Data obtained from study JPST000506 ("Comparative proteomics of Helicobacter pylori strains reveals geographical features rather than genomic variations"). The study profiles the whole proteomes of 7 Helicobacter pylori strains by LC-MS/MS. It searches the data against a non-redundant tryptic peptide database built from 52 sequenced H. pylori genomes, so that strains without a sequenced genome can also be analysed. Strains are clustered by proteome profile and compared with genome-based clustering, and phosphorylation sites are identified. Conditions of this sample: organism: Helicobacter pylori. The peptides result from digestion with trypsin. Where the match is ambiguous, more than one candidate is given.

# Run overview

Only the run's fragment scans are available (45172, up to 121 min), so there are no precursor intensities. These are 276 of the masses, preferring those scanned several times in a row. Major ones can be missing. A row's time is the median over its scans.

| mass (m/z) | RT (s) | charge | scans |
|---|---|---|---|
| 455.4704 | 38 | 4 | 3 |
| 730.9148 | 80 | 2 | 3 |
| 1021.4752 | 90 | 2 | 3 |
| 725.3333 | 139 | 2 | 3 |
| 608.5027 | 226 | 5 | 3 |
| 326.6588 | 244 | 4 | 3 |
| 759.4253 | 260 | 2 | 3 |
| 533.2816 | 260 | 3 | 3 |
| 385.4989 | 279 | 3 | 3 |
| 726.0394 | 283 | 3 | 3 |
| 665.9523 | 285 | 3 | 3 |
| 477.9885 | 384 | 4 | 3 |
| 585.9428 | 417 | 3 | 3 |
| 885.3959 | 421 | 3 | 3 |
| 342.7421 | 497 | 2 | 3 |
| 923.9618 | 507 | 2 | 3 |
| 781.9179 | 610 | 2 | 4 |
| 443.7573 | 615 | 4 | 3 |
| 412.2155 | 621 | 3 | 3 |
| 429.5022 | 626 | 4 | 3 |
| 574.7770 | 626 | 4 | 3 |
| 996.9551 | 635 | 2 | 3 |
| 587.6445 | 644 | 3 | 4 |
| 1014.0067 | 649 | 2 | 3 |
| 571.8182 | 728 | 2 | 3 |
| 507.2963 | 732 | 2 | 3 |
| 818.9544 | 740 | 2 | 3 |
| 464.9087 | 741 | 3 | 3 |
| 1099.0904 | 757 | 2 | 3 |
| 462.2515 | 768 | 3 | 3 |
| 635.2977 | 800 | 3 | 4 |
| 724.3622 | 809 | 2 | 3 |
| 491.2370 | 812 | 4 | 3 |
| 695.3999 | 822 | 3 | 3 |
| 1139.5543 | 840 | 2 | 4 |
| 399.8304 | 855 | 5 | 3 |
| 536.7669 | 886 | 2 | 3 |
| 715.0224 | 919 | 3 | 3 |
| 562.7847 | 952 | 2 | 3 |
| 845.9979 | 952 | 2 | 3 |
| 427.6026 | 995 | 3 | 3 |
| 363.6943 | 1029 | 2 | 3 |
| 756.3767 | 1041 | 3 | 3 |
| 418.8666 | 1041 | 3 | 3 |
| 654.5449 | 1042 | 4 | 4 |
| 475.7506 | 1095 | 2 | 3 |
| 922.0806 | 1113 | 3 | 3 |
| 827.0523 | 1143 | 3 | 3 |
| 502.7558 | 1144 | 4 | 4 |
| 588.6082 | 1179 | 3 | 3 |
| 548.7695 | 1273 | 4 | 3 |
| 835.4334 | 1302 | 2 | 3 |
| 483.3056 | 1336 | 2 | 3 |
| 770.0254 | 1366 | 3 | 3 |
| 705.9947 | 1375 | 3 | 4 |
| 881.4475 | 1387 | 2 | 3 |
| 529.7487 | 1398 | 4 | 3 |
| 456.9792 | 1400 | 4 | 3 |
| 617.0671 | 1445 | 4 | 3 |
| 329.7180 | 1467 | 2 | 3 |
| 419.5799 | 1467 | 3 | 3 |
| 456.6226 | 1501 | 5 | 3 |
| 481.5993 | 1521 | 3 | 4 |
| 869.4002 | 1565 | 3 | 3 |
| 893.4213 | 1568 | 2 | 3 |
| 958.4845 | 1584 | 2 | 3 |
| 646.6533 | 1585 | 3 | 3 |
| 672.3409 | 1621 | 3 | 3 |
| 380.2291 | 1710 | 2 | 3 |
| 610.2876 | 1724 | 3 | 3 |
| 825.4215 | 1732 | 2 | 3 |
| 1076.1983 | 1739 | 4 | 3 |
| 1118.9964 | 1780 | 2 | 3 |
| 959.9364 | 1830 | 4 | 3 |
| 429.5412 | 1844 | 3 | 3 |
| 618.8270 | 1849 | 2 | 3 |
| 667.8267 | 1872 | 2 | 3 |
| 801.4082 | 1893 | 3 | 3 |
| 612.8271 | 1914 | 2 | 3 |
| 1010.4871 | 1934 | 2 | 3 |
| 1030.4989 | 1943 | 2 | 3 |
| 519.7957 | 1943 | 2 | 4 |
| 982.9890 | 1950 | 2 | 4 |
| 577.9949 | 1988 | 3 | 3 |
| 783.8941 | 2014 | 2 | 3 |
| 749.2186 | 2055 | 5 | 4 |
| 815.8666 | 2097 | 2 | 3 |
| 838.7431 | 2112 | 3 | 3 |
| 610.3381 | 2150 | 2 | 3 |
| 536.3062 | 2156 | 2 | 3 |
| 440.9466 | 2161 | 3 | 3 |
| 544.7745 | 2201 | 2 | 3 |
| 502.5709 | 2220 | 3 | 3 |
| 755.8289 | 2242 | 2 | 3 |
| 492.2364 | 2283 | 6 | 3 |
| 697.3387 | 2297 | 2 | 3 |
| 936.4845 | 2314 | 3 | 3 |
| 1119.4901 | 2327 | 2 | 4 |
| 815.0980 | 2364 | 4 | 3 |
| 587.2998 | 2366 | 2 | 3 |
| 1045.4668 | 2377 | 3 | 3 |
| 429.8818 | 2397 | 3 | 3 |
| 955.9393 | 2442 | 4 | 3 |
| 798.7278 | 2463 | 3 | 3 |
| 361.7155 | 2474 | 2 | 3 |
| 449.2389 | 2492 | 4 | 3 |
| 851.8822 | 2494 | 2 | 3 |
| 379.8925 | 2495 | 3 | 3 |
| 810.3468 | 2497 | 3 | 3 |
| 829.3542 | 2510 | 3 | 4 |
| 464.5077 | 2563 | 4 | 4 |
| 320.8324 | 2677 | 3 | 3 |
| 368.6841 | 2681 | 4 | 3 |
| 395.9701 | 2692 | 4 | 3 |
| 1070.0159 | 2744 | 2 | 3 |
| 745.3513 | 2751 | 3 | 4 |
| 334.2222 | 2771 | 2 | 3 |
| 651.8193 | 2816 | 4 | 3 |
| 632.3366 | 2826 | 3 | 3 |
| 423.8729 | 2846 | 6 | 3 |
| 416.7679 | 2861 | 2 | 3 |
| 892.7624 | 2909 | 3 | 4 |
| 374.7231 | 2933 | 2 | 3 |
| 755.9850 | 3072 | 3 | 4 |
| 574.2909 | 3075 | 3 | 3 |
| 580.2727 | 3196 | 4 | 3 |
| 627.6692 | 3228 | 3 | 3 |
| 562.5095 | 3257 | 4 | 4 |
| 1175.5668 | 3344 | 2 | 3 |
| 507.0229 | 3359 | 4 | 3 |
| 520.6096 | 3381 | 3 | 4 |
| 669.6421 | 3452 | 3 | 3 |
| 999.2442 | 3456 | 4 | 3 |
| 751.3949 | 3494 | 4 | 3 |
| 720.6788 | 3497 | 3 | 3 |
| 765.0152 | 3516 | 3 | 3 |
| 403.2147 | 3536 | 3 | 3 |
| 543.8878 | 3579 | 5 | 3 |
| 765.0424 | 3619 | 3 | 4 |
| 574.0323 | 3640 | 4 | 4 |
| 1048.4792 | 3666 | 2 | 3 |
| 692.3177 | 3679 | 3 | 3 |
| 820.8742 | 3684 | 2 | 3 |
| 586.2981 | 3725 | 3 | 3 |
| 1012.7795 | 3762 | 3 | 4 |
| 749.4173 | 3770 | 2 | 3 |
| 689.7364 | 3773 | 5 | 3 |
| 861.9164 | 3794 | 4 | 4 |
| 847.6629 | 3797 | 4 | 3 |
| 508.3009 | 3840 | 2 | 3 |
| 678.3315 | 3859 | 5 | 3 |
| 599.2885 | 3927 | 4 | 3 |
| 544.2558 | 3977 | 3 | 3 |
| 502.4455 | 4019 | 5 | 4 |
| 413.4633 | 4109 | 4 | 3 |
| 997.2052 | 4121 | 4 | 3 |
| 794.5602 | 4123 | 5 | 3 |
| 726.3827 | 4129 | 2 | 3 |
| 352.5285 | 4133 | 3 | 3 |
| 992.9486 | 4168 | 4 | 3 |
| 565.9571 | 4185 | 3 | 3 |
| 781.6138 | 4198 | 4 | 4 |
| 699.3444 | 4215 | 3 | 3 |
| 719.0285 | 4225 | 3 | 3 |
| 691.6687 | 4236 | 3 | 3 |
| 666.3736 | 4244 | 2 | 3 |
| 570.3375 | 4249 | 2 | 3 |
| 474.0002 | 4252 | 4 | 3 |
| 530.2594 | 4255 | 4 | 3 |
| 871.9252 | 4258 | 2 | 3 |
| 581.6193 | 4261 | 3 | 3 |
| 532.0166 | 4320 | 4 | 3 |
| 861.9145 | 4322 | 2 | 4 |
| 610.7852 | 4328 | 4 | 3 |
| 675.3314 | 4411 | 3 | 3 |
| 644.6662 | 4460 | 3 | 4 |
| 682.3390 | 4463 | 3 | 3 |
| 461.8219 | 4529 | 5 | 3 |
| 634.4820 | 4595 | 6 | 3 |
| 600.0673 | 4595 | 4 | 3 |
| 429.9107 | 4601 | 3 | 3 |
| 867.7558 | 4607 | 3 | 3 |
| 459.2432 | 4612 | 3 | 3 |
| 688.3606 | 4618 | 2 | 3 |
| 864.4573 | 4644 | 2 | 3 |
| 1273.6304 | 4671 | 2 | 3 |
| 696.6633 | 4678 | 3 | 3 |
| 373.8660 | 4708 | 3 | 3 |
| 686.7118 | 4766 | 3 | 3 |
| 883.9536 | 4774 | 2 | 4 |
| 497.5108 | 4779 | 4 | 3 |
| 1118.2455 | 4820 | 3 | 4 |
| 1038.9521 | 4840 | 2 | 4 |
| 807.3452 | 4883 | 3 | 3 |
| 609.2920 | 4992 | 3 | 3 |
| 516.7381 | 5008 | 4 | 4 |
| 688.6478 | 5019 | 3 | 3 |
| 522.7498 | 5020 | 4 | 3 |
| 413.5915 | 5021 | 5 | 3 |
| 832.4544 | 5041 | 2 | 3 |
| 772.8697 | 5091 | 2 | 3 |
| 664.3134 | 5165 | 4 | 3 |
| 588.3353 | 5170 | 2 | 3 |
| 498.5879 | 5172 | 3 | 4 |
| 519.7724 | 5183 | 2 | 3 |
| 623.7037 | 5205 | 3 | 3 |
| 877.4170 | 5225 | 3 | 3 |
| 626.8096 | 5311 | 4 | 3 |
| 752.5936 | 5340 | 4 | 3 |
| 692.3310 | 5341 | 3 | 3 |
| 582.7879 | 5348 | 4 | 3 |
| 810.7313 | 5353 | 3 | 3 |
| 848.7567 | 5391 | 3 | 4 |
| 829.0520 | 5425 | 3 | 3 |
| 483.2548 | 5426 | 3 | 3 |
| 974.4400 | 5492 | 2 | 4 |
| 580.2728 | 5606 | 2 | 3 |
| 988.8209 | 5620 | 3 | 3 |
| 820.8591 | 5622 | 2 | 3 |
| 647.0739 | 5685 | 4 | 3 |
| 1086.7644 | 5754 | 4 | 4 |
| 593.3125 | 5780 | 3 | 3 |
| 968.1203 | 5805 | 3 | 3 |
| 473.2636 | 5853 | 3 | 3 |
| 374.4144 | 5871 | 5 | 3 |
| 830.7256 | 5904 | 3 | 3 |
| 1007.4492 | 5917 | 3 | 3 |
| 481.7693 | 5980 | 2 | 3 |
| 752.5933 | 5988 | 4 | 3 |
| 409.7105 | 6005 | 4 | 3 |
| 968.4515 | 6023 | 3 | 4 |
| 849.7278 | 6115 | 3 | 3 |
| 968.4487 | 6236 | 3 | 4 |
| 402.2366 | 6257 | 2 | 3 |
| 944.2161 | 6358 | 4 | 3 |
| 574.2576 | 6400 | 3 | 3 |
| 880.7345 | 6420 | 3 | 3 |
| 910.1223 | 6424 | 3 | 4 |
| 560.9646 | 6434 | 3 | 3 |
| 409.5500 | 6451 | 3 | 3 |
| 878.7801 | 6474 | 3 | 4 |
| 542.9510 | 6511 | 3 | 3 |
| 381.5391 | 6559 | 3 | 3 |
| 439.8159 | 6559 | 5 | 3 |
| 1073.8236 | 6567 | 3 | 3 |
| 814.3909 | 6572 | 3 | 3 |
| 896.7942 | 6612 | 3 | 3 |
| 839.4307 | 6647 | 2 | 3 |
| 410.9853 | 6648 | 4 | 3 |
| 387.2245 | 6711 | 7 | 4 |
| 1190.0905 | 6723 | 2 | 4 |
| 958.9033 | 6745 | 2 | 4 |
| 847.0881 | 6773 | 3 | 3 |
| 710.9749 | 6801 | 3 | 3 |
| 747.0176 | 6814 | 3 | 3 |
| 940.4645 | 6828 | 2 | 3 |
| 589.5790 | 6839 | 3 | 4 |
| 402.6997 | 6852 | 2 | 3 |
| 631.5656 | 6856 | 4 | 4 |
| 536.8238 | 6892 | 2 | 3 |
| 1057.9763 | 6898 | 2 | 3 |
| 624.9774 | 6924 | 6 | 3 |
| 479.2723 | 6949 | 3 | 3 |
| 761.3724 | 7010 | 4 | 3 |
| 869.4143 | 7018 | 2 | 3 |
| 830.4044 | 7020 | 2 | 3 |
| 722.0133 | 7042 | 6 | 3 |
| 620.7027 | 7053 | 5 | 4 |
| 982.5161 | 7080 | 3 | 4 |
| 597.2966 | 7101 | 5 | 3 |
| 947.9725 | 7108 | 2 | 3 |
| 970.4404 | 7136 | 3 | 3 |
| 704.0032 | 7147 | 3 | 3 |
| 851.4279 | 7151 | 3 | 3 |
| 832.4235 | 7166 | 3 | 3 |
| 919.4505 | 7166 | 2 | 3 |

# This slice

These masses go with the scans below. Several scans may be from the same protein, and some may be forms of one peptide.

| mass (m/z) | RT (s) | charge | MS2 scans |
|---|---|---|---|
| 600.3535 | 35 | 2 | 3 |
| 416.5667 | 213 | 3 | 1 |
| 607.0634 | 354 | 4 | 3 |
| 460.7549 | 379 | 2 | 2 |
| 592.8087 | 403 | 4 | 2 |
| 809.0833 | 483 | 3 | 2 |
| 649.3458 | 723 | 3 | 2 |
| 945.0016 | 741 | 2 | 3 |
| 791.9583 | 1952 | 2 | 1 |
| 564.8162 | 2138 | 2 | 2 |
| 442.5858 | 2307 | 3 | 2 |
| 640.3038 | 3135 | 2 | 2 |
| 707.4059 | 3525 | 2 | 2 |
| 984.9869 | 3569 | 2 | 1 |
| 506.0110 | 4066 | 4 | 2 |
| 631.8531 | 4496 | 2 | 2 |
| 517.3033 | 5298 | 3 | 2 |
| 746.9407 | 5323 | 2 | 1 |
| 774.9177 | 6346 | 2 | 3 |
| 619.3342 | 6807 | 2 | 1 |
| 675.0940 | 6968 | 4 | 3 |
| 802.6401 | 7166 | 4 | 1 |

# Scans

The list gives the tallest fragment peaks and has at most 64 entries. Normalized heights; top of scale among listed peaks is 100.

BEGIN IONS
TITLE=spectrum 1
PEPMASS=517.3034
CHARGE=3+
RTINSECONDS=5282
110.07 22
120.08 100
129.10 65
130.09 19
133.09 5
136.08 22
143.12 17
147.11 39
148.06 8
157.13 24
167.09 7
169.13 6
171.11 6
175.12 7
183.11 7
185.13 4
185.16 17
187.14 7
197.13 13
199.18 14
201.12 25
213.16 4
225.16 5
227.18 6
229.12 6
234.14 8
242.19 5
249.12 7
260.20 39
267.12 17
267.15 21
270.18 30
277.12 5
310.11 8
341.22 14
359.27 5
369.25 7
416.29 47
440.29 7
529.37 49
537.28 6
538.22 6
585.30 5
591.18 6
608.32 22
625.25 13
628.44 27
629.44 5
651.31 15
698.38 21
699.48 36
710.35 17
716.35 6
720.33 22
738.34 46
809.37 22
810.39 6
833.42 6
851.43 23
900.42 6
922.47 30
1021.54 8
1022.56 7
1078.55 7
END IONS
Proposed peptide: (+57.02)-ILDHDSIAVIGVIK, probability 0.30; or ILDH(+57.02)DSIAVIGVIK, probability 0.30; or ILDHD(+57.02)SIAVIGVIK, probability 0.10; or ILD(+57.02)HDSIAVIGVIK, probability 0.05; or something else, probability 0.25
These differ only in where the modification sits.
Protein: Large ribosomal subunit protein bL25 (rplY, P56078), if the peptide is right
Fragment annotation, taking the likeliest candidate: immonium H (110.07) | y1-18 (129.10) | y1-17 (130.09) | a1 (143.12) | y1 (147.11) | int(IA-28) (157.13) | b1 (171.11) | int(SI-18) (183.11) | int(IA) (185.13) | int(VI-28) (185.16) | int(SI) (201.12) | int(VI) (213.16) | int(LD) (229.12) | y2-18 (242.19) | y2 (260.20) | int(VIG) (270.18) | int(AVIG) (341.22) | y3 (359.27) | int(VIGV) (369.25) | y4 (416.29) | y5 (529.37) | y6 (628.44) | y6+i (629.44) | b5 (651.31) | y7 (699.48) | a6 (710.35) | b6-18 (720.33) | b6 (738.34) | b7-18 (833.42) | b7 (851.43) | b8 (922.47) | b9 (1021.54)

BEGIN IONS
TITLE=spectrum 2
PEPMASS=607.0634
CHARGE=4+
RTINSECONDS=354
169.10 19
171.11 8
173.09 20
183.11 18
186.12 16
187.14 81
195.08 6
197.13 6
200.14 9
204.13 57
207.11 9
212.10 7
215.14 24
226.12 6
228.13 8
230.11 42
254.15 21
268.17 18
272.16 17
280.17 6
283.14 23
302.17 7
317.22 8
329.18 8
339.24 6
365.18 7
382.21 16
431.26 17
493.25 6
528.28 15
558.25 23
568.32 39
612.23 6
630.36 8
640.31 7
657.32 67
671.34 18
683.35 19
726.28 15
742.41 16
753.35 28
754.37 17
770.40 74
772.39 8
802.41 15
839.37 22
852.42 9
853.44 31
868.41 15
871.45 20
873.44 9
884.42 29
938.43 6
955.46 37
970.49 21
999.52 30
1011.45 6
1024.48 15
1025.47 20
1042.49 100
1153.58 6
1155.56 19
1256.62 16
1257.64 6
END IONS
Proposed peptide: (+57.02)-VGGKEEITQVATISANSDHNIGK, probability 0.70; or something else, probability 0.30
Protein: Chaperonin GroEL (groEL, P42383), if the peptide is right
Fragment annotation: int(VA) (171.11) | int(AT) (173.09) | a2 (186.12) | int(IT-28) (187.14) | int(IT-18) (197.13) | int(QV-28) (200.14) | y2 (204.13) | int(TQ-18) (212.10) | int(IT) (215.14) | int(QV) (228.13) | int(TQ) (230.11) | int(VAT-18) (254.15) | int(VAT) (272.16) | int(TIS) (302.17) | y3 (317.22) | int(TQV) (329.18) | b4-17 (382.21) | y4 (431.26) | b5 (528.28) | y5 (568.32) | b6 (657.32) | y6 (683.35) | a7 (742.41) | b7 (770.40) | b8-18 (853.44) | b8 (871.45) | y8 (884.42) | y9-17 (938.43) | y9 (955.46) | b9 (999.52) | y10-18 (1024.48) | y10-17 (1025.47) | y10 (1042.49) | y11 (1155.56) | y12 (1256.62) | y12+i (1257.64)

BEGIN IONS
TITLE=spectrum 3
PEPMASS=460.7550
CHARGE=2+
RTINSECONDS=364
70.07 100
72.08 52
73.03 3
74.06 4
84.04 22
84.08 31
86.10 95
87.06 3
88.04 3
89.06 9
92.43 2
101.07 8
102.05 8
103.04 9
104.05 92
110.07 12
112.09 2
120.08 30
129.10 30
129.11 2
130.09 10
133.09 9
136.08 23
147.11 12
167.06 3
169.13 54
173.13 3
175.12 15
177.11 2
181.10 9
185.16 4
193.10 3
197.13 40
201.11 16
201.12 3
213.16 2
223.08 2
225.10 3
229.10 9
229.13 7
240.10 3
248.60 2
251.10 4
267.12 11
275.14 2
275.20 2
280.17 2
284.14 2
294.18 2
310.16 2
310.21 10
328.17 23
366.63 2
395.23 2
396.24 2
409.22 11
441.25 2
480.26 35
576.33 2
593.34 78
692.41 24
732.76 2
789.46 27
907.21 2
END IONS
Proposed peptide: MPVLAYAR, probability 0.99
Protein: Endopeptidase IV (BB406_07345, A0AAE5U800)
Fragment annotation: immonium P (70.07) | immonium V (72.08) | immonium L/I (86.10) | immonium M (104.05) | immonium R-17 (112.09) | immonium R (129.11) | immonium Y (136.08) | int(PV-28) (169.13) | y1 (175.12) | int(VL-28) (185.16) | int(PV) (197.13) | a2 (201.11) | int(VL) (213.16) | b2 (229.10) | y2-17 (229.13) | b3-18 (310.16) | int(PVL) (310.21) | b3 (328.17) | y7^2 (395.23) | y3 (409.22) | b4 (441.25) | y4 (480.26) | y5 (593.34) | y6 (692.41) | y7 (789.46)

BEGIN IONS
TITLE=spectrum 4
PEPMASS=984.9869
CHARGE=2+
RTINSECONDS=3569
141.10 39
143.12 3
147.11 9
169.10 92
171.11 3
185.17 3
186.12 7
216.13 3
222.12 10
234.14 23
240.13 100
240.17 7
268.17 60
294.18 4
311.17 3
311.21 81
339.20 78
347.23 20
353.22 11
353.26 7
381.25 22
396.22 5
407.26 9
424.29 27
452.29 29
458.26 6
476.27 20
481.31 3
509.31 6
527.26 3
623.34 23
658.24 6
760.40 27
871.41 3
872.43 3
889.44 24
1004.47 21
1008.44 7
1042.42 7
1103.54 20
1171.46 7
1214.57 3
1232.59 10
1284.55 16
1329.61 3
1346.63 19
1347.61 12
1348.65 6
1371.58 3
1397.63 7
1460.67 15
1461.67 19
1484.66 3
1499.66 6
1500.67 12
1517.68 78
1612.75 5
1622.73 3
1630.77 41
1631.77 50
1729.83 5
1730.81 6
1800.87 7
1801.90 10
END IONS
Proposed peptide: APAVLGNNEVDEHFELSK, probability 0.99
Protein: Alkyl hydroperoxide reductase C (ahpC, P56876)
Fragment annotation: a2 (141.10) | int(AV-28) (143.12) | y1 (147.11) | b2 (169.10) | int(AV) (171.11) | y2-18 (216.13) | b3-18 (222.12) | y2 (234.14) | b3 (240.13) | int(PAV) (268.17) | a4 (311.21) | b4 (339.20) | y3 (347.23) | int(PAVL) (381.25) | a5 (424.29) | b5 (452.29) | y4-18 (458.26) | y4 (476.27) | a6 (481.31) | b6 (509.31) | int(HFEL) (527.26) | y6 (760.40) | y7 (889.44) | y8 (1004.47) | y9 (1103.54) | y10-18 (1214.57) | y10 (1232.59) | b13-17 (1329.61) | b13 (1346.63) | b13+i (1347.61) | y12 (1460.67) | y12+i (1461.67) | y13-17 (1500.67) | y13 (1517.68) | y14-18 (1612.75) | b15 (1622.73) | y14 (1630.77) | y14+i (1631.77) | y15 (1729.83) | y16 (1800.87)

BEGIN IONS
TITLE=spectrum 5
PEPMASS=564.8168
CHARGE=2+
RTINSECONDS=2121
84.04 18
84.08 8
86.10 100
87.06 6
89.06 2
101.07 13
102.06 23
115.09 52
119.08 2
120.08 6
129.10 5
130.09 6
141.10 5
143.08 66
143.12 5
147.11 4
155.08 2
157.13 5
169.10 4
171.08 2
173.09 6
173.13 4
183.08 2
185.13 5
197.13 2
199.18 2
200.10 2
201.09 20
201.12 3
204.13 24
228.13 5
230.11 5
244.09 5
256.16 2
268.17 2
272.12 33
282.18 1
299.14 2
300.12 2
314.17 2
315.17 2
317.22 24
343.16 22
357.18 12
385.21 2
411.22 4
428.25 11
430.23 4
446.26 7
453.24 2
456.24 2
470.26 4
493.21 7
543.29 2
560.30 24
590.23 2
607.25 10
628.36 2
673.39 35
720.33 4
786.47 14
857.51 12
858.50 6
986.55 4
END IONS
Proposed peptide: AAEAIINE(+57.02)LK, probability 0.40; or something else, probability 0.60
Protein: Chaperonin GroEL (groEL, P42383), if the peptide is right
Fragment annotation: immonium E-18 (84.04) | immonium K-17 (84.08) | immonium L/I (86.10) | immonium N (87.06) | immonium E (102.06) | a2 (115.09) | y1-18 (129.10) | y1-17 (130.09) | b2 (143.08) | y1 (147.11) | int(AI-28) (157.13) | int(AE-28) (173.09) | int(AE-18) (183.08) | int(AI) (185.13) | int(AE) (201.09) | int(IN) (228.13) | b3 (272.12) | int(EAI) (314.17) | a4 (315.17) | b4 (343.16) | int(AEAI) (385.21) | y3-18 (428.25) | y3 (446.26) | b5 (456.24) | y4 (560.30) | y5 (673.39) | y6 (786.47) | y7 (857.51) | y7+i (858.50) | y8 (986.55)

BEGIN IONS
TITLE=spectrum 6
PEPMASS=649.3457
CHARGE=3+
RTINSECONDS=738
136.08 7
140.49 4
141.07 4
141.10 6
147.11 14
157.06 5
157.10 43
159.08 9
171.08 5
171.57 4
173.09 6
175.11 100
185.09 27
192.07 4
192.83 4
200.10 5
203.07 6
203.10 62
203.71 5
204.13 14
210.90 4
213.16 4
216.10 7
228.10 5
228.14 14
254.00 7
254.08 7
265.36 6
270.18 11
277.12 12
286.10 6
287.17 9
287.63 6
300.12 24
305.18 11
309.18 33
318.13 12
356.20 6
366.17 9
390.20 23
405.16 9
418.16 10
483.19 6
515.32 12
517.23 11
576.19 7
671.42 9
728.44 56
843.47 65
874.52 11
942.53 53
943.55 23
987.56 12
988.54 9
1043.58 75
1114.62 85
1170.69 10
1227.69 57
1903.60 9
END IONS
Proposed peptide: unidentified

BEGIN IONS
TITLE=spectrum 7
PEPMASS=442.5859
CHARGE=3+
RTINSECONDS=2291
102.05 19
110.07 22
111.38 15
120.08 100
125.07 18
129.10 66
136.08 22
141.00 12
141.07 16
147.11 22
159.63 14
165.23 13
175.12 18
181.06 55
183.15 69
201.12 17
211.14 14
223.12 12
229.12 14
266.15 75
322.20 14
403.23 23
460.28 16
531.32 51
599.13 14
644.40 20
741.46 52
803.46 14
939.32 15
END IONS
Proposed peptide: KQEAKPEVAPTK, probability 0.60; or something else, probability 0.40
Protein: histidine kinase (AA977_04835, A0A1A9HCN5), if the peptide is right
Fragment annotation: immonium E (102.05) | b2-18^2 (120.08) | y1-18 (129.10) | y1 (147.11) | b4^2 (229.12)

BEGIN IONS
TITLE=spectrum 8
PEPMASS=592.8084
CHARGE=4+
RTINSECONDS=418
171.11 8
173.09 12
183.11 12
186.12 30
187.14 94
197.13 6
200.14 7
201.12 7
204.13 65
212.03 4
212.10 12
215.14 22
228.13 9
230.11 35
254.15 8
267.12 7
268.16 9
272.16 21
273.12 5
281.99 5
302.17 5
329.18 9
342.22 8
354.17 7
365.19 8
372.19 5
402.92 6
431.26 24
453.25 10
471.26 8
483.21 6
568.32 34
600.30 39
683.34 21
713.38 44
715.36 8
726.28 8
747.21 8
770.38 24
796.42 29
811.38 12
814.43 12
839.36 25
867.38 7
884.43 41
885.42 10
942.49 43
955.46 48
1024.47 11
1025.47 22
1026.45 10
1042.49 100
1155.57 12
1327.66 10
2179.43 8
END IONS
Proposed peptide: VGGKEEITQVATISANSDHNIGK, probability 0.99
Protein: Chaperonin GroEL (groEL, P42383)
Fragment annotation: int(VA) (171.11) | int(AT) (173.09) | int(IS-18) (183.11) | a3 (186.12) | int(IT-28) (187.14) | int(IT-18) (197.13) | int(QV-28) (200.14) | int(IS) (201.12) | y2 (204.13) | int(TQ-18) (212.10) | int(IT) (215.14) | int(QV) (228.13) | int(TQ) (230.11) | int(VAT-18) (254.15) | int(VAT) (272.16) | int(SAN) (273.12) | int(TIS) (302.17) | int(TQV) (329.18) | b4 (342.22) | int(HNI) (365.19) | int(GGKE) (372.19) | y4 (431.26) | b5-18 (453.25) | b5 (471.26) | y5 (568.32) | b6 (600.30) | y6 (683.34) | b7 (713.38) | y7 (770.38) | b8-18 (796.42) | b8 (814.43) | y8-17 (867.38) | y8 (884.43) | y8+i (885.42) | b9 (942.49) | y9 (955.46) | y10-18 (1024.47) | y10-17 (1025.47) | y10 (1042.49) | y11 (1155.57) | y13 (1327.66)

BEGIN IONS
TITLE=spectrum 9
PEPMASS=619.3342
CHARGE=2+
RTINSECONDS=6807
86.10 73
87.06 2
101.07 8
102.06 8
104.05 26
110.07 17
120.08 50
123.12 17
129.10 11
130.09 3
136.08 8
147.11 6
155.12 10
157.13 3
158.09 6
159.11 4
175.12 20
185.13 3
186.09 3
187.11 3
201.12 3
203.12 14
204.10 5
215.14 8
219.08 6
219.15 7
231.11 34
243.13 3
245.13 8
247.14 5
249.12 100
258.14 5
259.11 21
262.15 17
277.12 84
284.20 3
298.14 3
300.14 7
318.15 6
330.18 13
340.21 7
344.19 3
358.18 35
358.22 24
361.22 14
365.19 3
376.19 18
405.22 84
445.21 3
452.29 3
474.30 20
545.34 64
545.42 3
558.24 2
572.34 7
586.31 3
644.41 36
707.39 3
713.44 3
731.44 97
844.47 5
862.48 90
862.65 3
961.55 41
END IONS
Proposed peptide: EFVMSVALVSR, probability 0.99
Protein: Phosphoribosylamine--glycine ligase (purD, Q9ZK07)
Fragment annotation: immonium L/I (86.10) | a1 (102.06) | immonium M (104.05) | immonium F (120.08) | int(AL-28) (157.13) | y1-17 (158.09) | int(SV-28) (159.11) | y1 (175.12) | int(AL) (185.13) | int(SV) (187.11) | int(VM-28) (203.12) | int(MS) (219.08) | int(FV-28) (219.15) | int(VM) (231.11) | y2-17 (245.13) | int(FV) (247.14) | a2 (249.12) | int(SVA) (258.14) | b2-18 (259.11) | y2 (262.15) | b2 (277.12) | int(VAL) (284.20) | int(VMS-18) (300.14) | int(VMS) (318.15) | y3-17 (344.19) | b3-18 (358.18) | y3 (361.22) | b3 (376.19) | y4 (474.30) | y5 (545.34) | y6 (644.41) | y7-18 (713.44) | y7 (731.44) | y8-18 (844.47) | y8 (862.48) | y9 (961.55)

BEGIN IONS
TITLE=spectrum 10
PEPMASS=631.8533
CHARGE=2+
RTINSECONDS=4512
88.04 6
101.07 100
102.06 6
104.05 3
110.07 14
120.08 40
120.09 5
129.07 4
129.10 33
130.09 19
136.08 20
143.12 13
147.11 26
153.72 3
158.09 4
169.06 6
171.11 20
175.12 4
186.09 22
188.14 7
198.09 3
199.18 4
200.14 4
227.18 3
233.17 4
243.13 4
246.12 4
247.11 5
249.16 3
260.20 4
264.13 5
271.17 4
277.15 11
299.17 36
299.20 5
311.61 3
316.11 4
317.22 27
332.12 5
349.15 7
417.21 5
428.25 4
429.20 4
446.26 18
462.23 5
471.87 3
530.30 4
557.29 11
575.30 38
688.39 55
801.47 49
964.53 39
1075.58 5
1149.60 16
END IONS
Proposed peptide: (+57.02)-QYLLIEDALK, probability 0.90
Protein: Dihydroneopterin aldolase (BB468_02035, A0AB36S1H9)
Fragment annotation: immonium D (88.04) | immonium Q (101.07) | immonium E (102.06) | y1-18 (129.10) | y1-17 (130.09) | immonium Y (136.08) | y1 (147.11) | a1 (158.09) | b1 (186.09) | y2 (260.20) | int(EDA) (316.11) | b2-17 (332.12) | b2 (349.15) | y4-18 (428.25) | int(IEDA) (429.20) | y4 (446.26) | b3 (462.23) | y7 (801.47)

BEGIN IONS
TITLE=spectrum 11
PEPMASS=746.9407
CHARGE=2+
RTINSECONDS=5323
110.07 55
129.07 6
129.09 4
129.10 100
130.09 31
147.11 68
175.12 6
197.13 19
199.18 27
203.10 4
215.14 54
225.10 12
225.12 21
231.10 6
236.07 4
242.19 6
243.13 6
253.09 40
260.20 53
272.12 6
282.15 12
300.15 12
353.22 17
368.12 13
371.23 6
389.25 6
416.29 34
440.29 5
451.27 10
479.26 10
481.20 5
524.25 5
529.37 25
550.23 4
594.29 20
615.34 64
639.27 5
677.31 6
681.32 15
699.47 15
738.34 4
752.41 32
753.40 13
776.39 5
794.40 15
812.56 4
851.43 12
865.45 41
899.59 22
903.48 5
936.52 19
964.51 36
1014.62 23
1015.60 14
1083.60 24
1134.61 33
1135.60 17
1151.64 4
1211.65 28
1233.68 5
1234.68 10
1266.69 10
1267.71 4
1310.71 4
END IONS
Proposed peptide: ILDHDSIAVIGVIK, probability 0.99
Protein: Large ribosomal subunit protein bL25 (rplY, P56078)
Fragment annotation: immonium H (110.07) | y1-18 (129.10) | y1-17 (130.09) | y1 (147.11) | a2 (199.18) | int(DH-28) (225.10) | y2-18 (242.19) | int(DH) (253.09) | y2 (260.20) | int(DHD) (368.12) | int(SIAV) (371.23) | y4 (416.29) | a4 (451.27) | b4 (479.26) | int(LDHD) (481.20) | y5 (529.37) | b5 (594.29) | b6 (681.32) | y7 (699.47) | b7-18 (776.39) | b7 (794.40) | y8 (812.56) | b8 (865.45) | y9 (899.59) | a9 (936.52) | b9 (964.51) | y10 (1014.62) | b11 (1134.61) | b11+i (1135.60) | b12 (1233.68) | y12 (1266.69) | y12+i (1267.71)

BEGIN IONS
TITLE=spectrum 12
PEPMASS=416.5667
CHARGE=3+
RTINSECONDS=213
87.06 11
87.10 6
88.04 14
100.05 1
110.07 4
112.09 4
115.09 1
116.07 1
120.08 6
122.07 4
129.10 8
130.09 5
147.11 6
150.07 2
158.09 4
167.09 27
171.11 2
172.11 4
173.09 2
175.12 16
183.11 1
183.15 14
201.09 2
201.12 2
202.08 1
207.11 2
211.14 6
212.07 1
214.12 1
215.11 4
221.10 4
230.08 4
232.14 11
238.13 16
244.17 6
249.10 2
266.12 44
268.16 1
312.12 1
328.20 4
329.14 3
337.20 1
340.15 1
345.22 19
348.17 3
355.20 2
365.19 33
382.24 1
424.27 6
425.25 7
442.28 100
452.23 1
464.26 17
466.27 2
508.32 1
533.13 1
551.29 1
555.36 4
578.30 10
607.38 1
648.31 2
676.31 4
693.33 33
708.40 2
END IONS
Proposed peptide: (+57.02)-HAVVNDLPLGR, probability 0.40; or H(+57.02)AVVNDLPLGR, probability 0.35; or something else, probability 0.25
These differ only in where the modification sits.
Protein: a variant or close relative of Alkyl hydroperoxide reductase C (ahpC, P56876), if the peptide is right
Fragment annotation, taking the likeliest candidate: immonium N (87.06) | immonium D (88.04) | immonium H (110.07) | immonium R-17 (112.09) | y1-17 (158.09) | a1 (167.09) | int(AV) (171.11) | y1 (175.12) | int(LP-28) (183.15) | int(ND-28) (202.08) | int(LP) (211.14) | int(VN) (214.12) | y2-17 (215.11) | int(ND) (230.08) | y2 (232.14) | a2 (238.13) | b2 (266.12) | int(PLG) (268.16) | y3-17 (328.20) | int(VND) (329.14) | a3 (337.20) | y3 (345.22) | b3 (365.19) | y4-18 (424.27) | y4-17 (425.25) | y4 (442.28) | b4 (464.26) | y5 (555.36) | b5 (578.30) | b6-17 (676.31) | b6 (693.33)

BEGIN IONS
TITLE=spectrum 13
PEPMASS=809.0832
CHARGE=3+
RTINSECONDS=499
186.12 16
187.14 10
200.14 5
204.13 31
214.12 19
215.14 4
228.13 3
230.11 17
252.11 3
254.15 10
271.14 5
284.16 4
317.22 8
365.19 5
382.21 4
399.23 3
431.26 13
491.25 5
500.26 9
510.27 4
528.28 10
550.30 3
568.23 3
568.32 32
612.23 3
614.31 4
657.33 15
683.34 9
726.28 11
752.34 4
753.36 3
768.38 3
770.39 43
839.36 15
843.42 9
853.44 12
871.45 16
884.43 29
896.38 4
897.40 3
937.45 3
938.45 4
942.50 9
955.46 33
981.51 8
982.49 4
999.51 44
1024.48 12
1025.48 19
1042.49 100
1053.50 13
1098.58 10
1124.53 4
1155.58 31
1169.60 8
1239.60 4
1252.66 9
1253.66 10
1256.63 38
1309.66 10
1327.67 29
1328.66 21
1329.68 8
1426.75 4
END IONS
Compared with scan 8, this peptide measures about 57.02 Da heavier. Recurring here: that scan's y4, y5, y6, y8, y9, y10, y11 and y13. Shifted by that mass: that scan's b4 to 399.23, b5 to 528.28, b6 to 657.33, b7 to 770.39, b8 to 871.45.
Proposed peptide: (+57.02)-VGGKEEITQVATISANSDHNIGK, probability 0.75; or something else, probability 0.25
Protein: Chaperonin GroEL (groEL, P42383), if the peptide is right
Fragment annotation: a2 (186.12) | int(IT-28) (187.14) | int(QV-28) (200.14) | y2 (204.13) | b2 (214.12) | int(IT) (215.14) | int(QV) (228.13) | int(TQ) (230.11) | int(HN) (252.11) | b3 (271.14) | y3 (317.22) | int(HNI) (365.19) | b4-17 (382.21) | b4 (399.23) | y4 (431.26) | b9-18^2 (491.25) | b9^2 (500.26) | b5-18 (510.27) | b5 (528.28) | y5 (568.32) | b6 (657.33) | y6 (683.34) | b7 (770.39) | b8-18 (853.44) | b8 (871.45) | y8 (884.43) | y9-18 (937.45) | y9 (955.46) | b9-18 (981.51) | b9-17 (982.49) | b9 (999.51) | y10-18 (1024.48) | y10-17 (1025.48) | y10 (1042.49) | b10 (1098.58) | y11 (1155.58) | b11 (1169.60) | y12-17 (1239.60) | b12-18 (1252.66) | b12-17 (1253.66) | y12 (1256.63) | y13-18 (1309.66) | y13 (1327.67) | y13+i (1328.66) | y13+2i (1329.68) | y14 (1426.75)

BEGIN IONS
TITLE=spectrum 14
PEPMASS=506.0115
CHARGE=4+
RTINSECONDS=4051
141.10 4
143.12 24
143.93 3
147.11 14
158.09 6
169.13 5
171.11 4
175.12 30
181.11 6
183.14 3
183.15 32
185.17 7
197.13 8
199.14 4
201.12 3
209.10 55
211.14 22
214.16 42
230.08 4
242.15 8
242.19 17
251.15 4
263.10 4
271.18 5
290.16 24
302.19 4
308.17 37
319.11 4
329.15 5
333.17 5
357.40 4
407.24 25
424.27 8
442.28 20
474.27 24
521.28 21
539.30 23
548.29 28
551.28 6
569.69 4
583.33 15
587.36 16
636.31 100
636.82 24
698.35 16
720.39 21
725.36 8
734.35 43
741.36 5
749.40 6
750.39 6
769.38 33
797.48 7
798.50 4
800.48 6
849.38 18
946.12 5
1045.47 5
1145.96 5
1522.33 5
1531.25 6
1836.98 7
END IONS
Proposed peptide: HAVVNDLPLGRN(+0.98)ADEMLR, probability 0.90
Protein: a variant or close relative of Alkyl hydroperoxide reductase C (ahpC, P56876)
Fragment annotation: int(AV-28) (143.12) | y1-17 (158.09) | int(AV) (171.11) | y1 (175.12) | a2 (181.11) | int(LP-28) (183.15) | int(VV) (199.14) | b2 (209.10) | int(LP) (211.14) | int(ND) (230.08) | y2-17 (271.18) | b3-18 (290.16) | b3 (308.17) | int(GRN(+0.98)) (329.15) | b4 (407.24) | int(PLGR) (424.27) | b5 (521.28) | int(PLGRN(+0.98)) (539.30) | y4 (548.29) | b6 (636.31) | y11^2 (636.82) | y6 (734.35) | b7 (749.40) | b7+i (750.39) | y7 (849.38) | y9-17 (1045.47)

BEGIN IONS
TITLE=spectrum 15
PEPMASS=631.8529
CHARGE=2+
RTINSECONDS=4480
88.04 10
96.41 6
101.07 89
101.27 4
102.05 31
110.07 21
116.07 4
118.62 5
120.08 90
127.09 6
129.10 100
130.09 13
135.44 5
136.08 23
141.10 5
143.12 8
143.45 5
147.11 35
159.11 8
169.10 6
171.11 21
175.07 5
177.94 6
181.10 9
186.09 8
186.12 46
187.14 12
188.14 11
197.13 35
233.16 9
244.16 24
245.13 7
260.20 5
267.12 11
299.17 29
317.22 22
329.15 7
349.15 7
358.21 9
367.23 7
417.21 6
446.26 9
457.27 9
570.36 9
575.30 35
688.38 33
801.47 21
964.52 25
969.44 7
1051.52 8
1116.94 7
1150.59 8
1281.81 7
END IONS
Same precursor as scan 10. The peaks in common include scan 10's b1, b2, y1, y2, y4 and y7.
Proposed peptide: (+57.02)-QYLLIEDALK, probability 0.75; or something else, probability 0.25
Protein: Dihydroneopterin aldolase (BB468_02035, A0AB36S1H9), if the peptide is right
Fragment annotation: immonium D (88.04) | immonium Q (101.07) | immonium E (102.05) | y1-18 (129.10) | y1-17 (130.09) | immonium Y (136.08) | y1 (147.11) | b1 (186.09) | y2 (260.20) | b2 (349.15) | y4 (446.26) | y7 (801.47)

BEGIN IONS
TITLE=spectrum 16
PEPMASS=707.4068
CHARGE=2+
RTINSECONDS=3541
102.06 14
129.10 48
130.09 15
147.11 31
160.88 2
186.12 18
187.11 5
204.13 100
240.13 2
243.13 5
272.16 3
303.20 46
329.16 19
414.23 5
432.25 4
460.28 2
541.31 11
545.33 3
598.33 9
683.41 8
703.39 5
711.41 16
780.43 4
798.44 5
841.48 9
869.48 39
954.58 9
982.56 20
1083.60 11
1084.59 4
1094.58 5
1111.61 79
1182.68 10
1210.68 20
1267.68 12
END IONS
Proposed peptide: RGDLVGISALEVGK, probability 0.99
Protein: a variant or close relative of L-glutamate gamma-semialdehyde dehydrogenase (A0A6F8ESG6)
Fragment annotation: immonium E (102.06) | y1-18 (129.10) | y1-17 (130.09) | y1 (147.11) | y2-18 (186.12) | y2-17 (187.11) | y2 (204.13) | int(LE) (243.13) | int(ISA) (272.16) | y3 (303.20) | b3 (329.16) | y4-18 (414.23) | y4 (432.25) | b5 (541.31) | y5 (545.33) | b6 (598.33) | a7 (683.41) | y7 (703.39) | b7 (711.41) | b8-18 (780.43) | b8 (798.44) | a9 (841.48) | b9 (869.48) | a10 (954.58) | b10 (982.56) | a11 (1083.60) | a11+i (1084.59) | b11-17 (1094.58) | b11 (1111.61) | y12-18 (1182.68) | b12 (1210.68)

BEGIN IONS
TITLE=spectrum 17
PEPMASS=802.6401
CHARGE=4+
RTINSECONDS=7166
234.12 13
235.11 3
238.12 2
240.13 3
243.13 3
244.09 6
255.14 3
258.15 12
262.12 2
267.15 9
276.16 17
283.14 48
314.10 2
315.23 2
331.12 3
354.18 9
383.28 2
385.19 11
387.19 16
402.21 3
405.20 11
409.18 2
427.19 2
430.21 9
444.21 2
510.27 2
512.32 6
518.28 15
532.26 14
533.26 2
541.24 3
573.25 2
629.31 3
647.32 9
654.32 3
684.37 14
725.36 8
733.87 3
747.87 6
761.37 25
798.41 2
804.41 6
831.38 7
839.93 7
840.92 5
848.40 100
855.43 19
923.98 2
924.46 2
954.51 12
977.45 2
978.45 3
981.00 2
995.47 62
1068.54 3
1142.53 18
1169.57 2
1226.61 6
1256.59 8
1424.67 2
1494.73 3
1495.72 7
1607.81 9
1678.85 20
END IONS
Proposed peptide: no confident match

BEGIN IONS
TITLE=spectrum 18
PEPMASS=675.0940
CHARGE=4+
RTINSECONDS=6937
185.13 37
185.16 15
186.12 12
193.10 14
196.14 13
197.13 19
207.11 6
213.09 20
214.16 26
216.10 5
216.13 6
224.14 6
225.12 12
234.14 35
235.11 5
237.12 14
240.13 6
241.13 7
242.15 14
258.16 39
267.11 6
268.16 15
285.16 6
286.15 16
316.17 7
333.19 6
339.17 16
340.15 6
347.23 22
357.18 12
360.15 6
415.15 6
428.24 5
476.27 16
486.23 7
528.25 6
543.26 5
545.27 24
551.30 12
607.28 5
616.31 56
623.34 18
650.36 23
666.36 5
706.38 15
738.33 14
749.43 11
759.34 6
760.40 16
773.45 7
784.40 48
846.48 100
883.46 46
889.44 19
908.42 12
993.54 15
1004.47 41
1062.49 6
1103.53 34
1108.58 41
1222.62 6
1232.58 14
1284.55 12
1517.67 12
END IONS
Proposed peptide: (+57.02)-LAPDFKAPAVLGNNEVDEHFELSK, probability 0.30; or something else, probability 0.70
Protein: Alkyl hydroperoxide reductase C (ahpC, P56876), if the peptide is right
Fragment annotation: a2 (214.16) | y2-18 (216.13) | b2-18 (224.14) | y2 (234.14) | int(APA) (240.13) | b2 (242.15) | int(PAV) (268.16) | int(LGN) (285.16) | y3 (347.23) | int(PDF) (360.15) | int(GNNE) (415.15) | y4 (476.27) | y9-18^2 (543.26) | y5 (623.34) | y13^2 (759.34) | y6 (760.40) | y7 (889.44) | y8 (1004.47) | y9 (1103.53) | y10 (1232.58) | y13 (1517.67)

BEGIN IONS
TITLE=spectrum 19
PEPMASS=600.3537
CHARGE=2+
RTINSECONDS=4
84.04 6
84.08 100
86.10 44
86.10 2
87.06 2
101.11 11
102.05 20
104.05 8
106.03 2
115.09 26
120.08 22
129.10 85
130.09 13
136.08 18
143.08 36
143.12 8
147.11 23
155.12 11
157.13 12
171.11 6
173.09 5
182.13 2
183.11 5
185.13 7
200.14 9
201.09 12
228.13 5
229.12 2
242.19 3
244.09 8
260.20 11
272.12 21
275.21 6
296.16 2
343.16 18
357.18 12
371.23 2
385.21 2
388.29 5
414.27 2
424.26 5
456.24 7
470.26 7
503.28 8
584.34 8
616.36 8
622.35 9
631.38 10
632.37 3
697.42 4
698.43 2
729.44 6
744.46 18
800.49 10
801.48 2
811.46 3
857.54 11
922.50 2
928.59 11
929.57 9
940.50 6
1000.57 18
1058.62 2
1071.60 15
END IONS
Proposed peptide: KAAEAIINELK, probability 0.99
Protein: Chaperonin GroEL (groEL, P42383)
Fragment annotation: immonium E-18 (84.04) | immonium K-17 (84.08) | immonium L/I (86.10) | immonium N (87.06) | a1 (101.11) | immonium E (102.05) | y1-18 (129.10) | y1-17 (130.09) | y1 (147.11) | b2-18 (182.13) | b2-17 (183.11) | b2 (200.14) | y2-18 (242.19) | y2 (260.20) | int(AAE) (272.12) | int(AAEA) (343.16) | int(INE) (357.18) | y3-18 (371.23) | int(AEAI) (385.21) | int(IINE) (470.26) | y4 (503.28) | b6 (584.34) | y5 (616.36) | b7 (697.42) | b7+i (698.43) | y6 (729.44) | y7 (800.49) | y7+i (801.48) | b8 (811.46) | b9-18 (922.50) | b9 (940.50) | y9 (1000.57) | y10 (1071.60)

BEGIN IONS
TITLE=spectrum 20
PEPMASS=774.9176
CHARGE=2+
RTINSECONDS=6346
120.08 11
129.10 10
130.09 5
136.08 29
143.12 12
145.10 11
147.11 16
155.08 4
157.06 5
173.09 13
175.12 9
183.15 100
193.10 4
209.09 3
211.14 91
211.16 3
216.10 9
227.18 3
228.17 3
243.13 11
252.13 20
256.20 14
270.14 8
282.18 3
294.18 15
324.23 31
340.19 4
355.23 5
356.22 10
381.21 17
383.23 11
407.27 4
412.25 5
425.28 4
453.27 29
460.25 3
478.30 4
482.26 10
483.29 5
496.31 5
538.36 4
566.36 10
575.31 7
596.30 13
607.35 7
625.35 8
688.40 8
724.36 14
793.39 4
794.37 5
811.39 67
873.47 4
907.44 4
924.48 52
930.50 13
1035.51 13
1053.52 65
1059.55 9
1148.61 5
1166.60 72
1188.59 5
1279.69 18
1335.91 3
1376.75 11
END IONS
Proposed peptide: ATPLLELSQNTSFK, probability 0.99
Protein: Alpha-(1,3)-fucosyltransferase (fucTa, Q9L8S4)
Fragment annotation: immonium F (120.08) | y1-18 (129.10) | y1-17 (130.09) | a2 (145.10) | y1 (147.11) | b2-18 (155.08) | b2 (173.09) | int(PL-28) (183.15) | int(PL) (211.14) | int(SQ) (216.10) | int(LL) (227.18) | int(LE) (243.13) | b3-18 (252.13) | b3 (270.14) | y2 (294.18) | int(PLL) (324.23) | a4 (355.23) | int(LLE) (356.22) | y3 (381.21) | b4 (383.23) | int(TPLL) (425.28) | int(PLLE) (453.27) | b5-18 (478.30) | y4 (482.26) | b5 (496.31) | int(PLLEL) (566.36) | y5 (596.30) | b6-18 (607.35) | b6 (625.35) | y6 (724.36) | y7-18 (793.39) | y7-17 (794.37) | y7 (811.39) | y8-17 (907.44) | y8 (924.48) | y9-18 (1035.51) | y9 (1053.52) | y10 (1166.60) | y11 (1279.69) | y12 (1376.75)

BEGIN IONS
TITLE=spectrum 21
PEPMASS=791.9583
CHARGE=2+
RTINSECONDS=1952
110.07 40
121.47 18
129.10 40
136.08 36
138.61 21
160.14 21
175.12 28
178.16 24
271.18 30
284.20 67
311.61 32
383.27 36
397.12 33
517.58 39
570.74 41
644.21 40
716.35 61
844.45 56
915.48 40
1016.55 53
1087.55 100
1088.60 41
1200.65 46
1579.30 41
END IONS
Proposed peptide: LGIVLATAKPC(+57.02)LNGR, probability 0.99
Protein: L-glutamate gamma-semialdehyde dehydrogenase (A0A6F8ESG6)
Fragment annotation: y1 (175.12) | b3 (284.20) | b4 (383.27) | y6 (716.35) | y7 (844.45) | y8 (915.48) | y11 (1200.65)

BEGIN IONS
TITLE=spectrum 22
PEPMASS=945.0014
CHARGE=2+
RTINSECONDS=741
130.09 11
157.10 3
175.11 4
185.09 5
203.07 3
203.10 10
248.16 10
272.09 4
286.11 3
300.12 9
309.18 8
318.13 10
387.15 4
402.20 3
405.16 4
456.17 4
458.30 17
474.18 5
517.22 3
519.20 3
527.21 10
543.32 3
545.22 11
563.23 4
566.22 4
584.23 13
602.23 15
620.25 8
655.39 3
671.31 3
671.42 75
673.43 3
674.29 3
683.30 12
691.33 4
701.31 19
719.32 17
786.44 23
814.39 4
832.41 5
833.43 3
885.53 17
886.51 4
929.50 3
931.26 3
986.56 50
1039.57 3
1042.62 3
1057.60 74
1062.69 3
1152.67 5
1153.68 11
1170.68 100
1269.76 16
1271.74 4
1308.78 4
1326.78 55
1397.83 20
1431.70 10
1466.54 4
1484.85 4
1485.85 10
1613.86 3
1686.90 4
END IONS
Proposed peptide: TTDSSAGVLATVDGRPITK, probability 0.99
Protein: Putative peptidyl-prolyl cis-trans isomerase HP_0175 (HP_0175, P56112)
Fragment annotation: y1-17 (130.09) | int(GV) (157.10) | a2 (175.11) | b2-18 (185.09) | int(DS) (203.07) | b2 (203.10) | y2 (248.16) | b3-18 (300.12) | b3 (318.13) | b4-18 (387.15) | b4 (405.16) | y4 (458.30) | b5-18 (474.18) | b6-18 (545.22) | b6 (563.23) | b7-18 (602.23) | b7 (620.25) | y13-17^2 (655.39) | y6 (671.42) | a8 (691.33) | b8-18 (701.31) | b8 (719.32) | y7 (786.44) | b9-18 (814.39) | b9 (832.41) | b9+i (833.43) | y8 (885.53) | y9 (986.56) | y10-18 (1039.57) | y10 (1057.60) | y11-18 (1152.67) | y11-17 (1153.68) | y11 (1170.68) | y12 (1269.76) | y13-18 (1308.78) | y13 (1326.78) | y14 (1397.83) | b15 (1431.70) | y15 (1484.85) | y17 (1686.90)

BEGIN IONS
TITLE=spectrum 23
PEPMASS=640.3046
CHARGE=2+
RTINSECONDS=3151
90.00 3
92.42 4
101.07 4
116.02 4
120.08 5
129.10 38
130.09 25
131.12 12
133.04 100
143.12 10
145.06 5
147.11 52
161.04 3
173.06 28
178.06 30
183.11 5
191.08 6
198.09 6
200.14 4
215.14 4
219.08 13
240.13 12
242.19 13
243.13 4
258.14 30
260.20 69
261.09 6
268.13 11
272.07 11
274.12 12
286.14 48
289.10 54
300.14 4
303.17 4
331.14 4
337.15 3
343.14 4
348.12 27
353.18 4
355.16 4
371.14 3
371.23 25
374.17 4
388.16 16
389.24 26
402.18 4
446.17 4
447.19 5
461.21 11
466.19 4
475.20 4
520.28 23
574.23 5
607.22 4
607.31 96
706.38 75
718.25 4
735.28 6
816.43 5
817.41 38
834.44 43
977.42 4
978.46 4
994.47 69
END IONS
Proposed peptide: DGLC(+57.02)QVSMELK, probability 0.99
Protein: Uncharacterized protein (F7218_04785, A0A086RTE3)
Fragment annotation: immonium Q (101.07) | y1-18 (129.10) | y1-17 (130.09) | immonium C(cam) (133.04) | a2 (145.06) | y1 (147.11) | b2 (173.06) | int(SM-28) (191.08) | int(EL-28) (215.14) | int(SM) (219.08) | y2-18 (242.19) | int(EL) (243.13) | a3 (258.14) | y2 (260.20) | int(ME) (261.09) | b3-18 (268.13) | int(LC(+57.02)) (274.12) | b3 (286.14) | int(C(+57.02)Q) (289.10) | int(GLC(+57.02)) (331.14) | int(SME) (348.12) | y3-18 (371.23) | int(MEL) (374.17) | int(C(+57.02)QV) (388.16) | y3 (389.24) | int(LC(+57.02)Q) (402.18) | b4 (446.17) | int(VSME) (447.19) | int(SMEL) (461.21) | int(C(+57.02)QVS) (475.20) | y4 (520.28) | b5 (574.23) | y5 (607.31) | y6 (706.38) | y7-18 (816.43) | y7-17 (817.41) | y7 (834.44) | y8 (994.47)

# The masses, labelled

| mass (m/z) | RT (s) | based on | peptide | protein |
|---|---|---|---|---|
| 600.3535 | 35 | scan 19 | KAAEAIINELK | groEL |
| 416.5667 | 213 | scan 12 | (+57.02)-HAVVNDLPLGR (only a guess) | a variant or close relative of ahpC, if the peptide is right |
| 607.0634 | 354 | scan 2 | (+57.02)-VGGKEEITQVATISANSDHNIGK (uncertain) | groEL, if the peptide is right |
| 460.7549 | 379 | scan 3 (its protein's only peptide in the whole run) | MPVLAYAR | Endopeptidase IV (A0AAE5U800) (rests on one peptide) |
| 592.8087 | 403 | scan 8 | VGGKEEITQVATISANSDHNIGK | groEL |
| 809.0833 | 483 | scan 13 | (+57.02)-VGGKEEITQVATISANSDHNIGK (uncertain) | groEL, if the peptide is right |
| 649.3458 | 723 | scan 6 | no label | - |
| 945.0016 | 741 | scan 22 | TTDSSAGVLATVDGRPITK | HP_0175 |
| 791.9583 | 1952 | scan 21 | LGIVLATAKPC(+57.02)LNGR | L-glutamate gamma-semialdehyde dehydrogenase (A0A6F8ESG6) |
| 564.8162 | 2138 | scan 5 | AAEAIINE(+57.02)LK (only a guess) | groEL, if the peptide is right |
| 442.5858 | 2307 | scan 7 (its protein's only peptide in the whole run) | KQEAKPEVAPTK (uncertain) | histidine kinase (A0A1A9HCN5), if the peptide is right (rests on one peptide) |
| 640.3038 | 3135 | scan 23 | DGLC(+57.02)QVSMELK | Uncharacterized protein (A0A086RTE3) |
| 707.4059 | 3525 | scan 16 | RGDLVGISALEVGK | a variant or close relative of L-glutamate gamma-semialdehyde dehydrogenase (A0A6F8ESG6) |
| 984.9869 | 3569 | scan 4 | APAVLGNNEVDEHFELSK | ahpC |
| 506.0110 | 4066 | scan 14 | HAVVNDLPLGRN(+0.98)ADEMLR | a variant or close relative of ahpC |
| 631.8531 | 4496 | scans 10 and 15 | (+57.02)-QYLLIEDALK | Dihydroneopterin aldolase (A0AB36S1H9) |
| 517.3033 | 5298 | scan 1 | (+57.02)-ILDHDSIAVIGVIK (only a guess) | rplY, if the peptide is right |
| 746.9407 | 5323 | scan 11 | ILDHDSIAVIGVIK | rplY |
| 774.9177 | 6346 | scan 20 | ATPLLELSQNTSFK | fucTa |
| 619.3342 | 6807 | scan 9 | EFVMSVALVSR | purD |
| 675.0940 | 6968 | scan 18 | (+57.02)-LAPDFKAPAVLGNNEVDEHFELSK (only a guess) | ahpC, if the peptide is right |
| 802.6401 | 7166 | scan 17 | no label | - |

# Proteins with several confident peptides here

- Scans 4 and 14: 2 peptides of Alkyl hydroperoxide reductase C (ahpC, P56876) or of its close relatives. Scans 12 and 18 may belong here too.
- Scans 8 and 19: 2 peptides of Chaperonin GroEL (groEL, P42383). These scans cover residues 121-131 and 137-159 of its 546 residues. Scans 2, 5 and 13 may belong here too.
- Scans 16 and 21: 2 peptides of L-glutamate gamma-semialdehyde dehydrogenase (A0A6F8ESG6) or of its close relatives.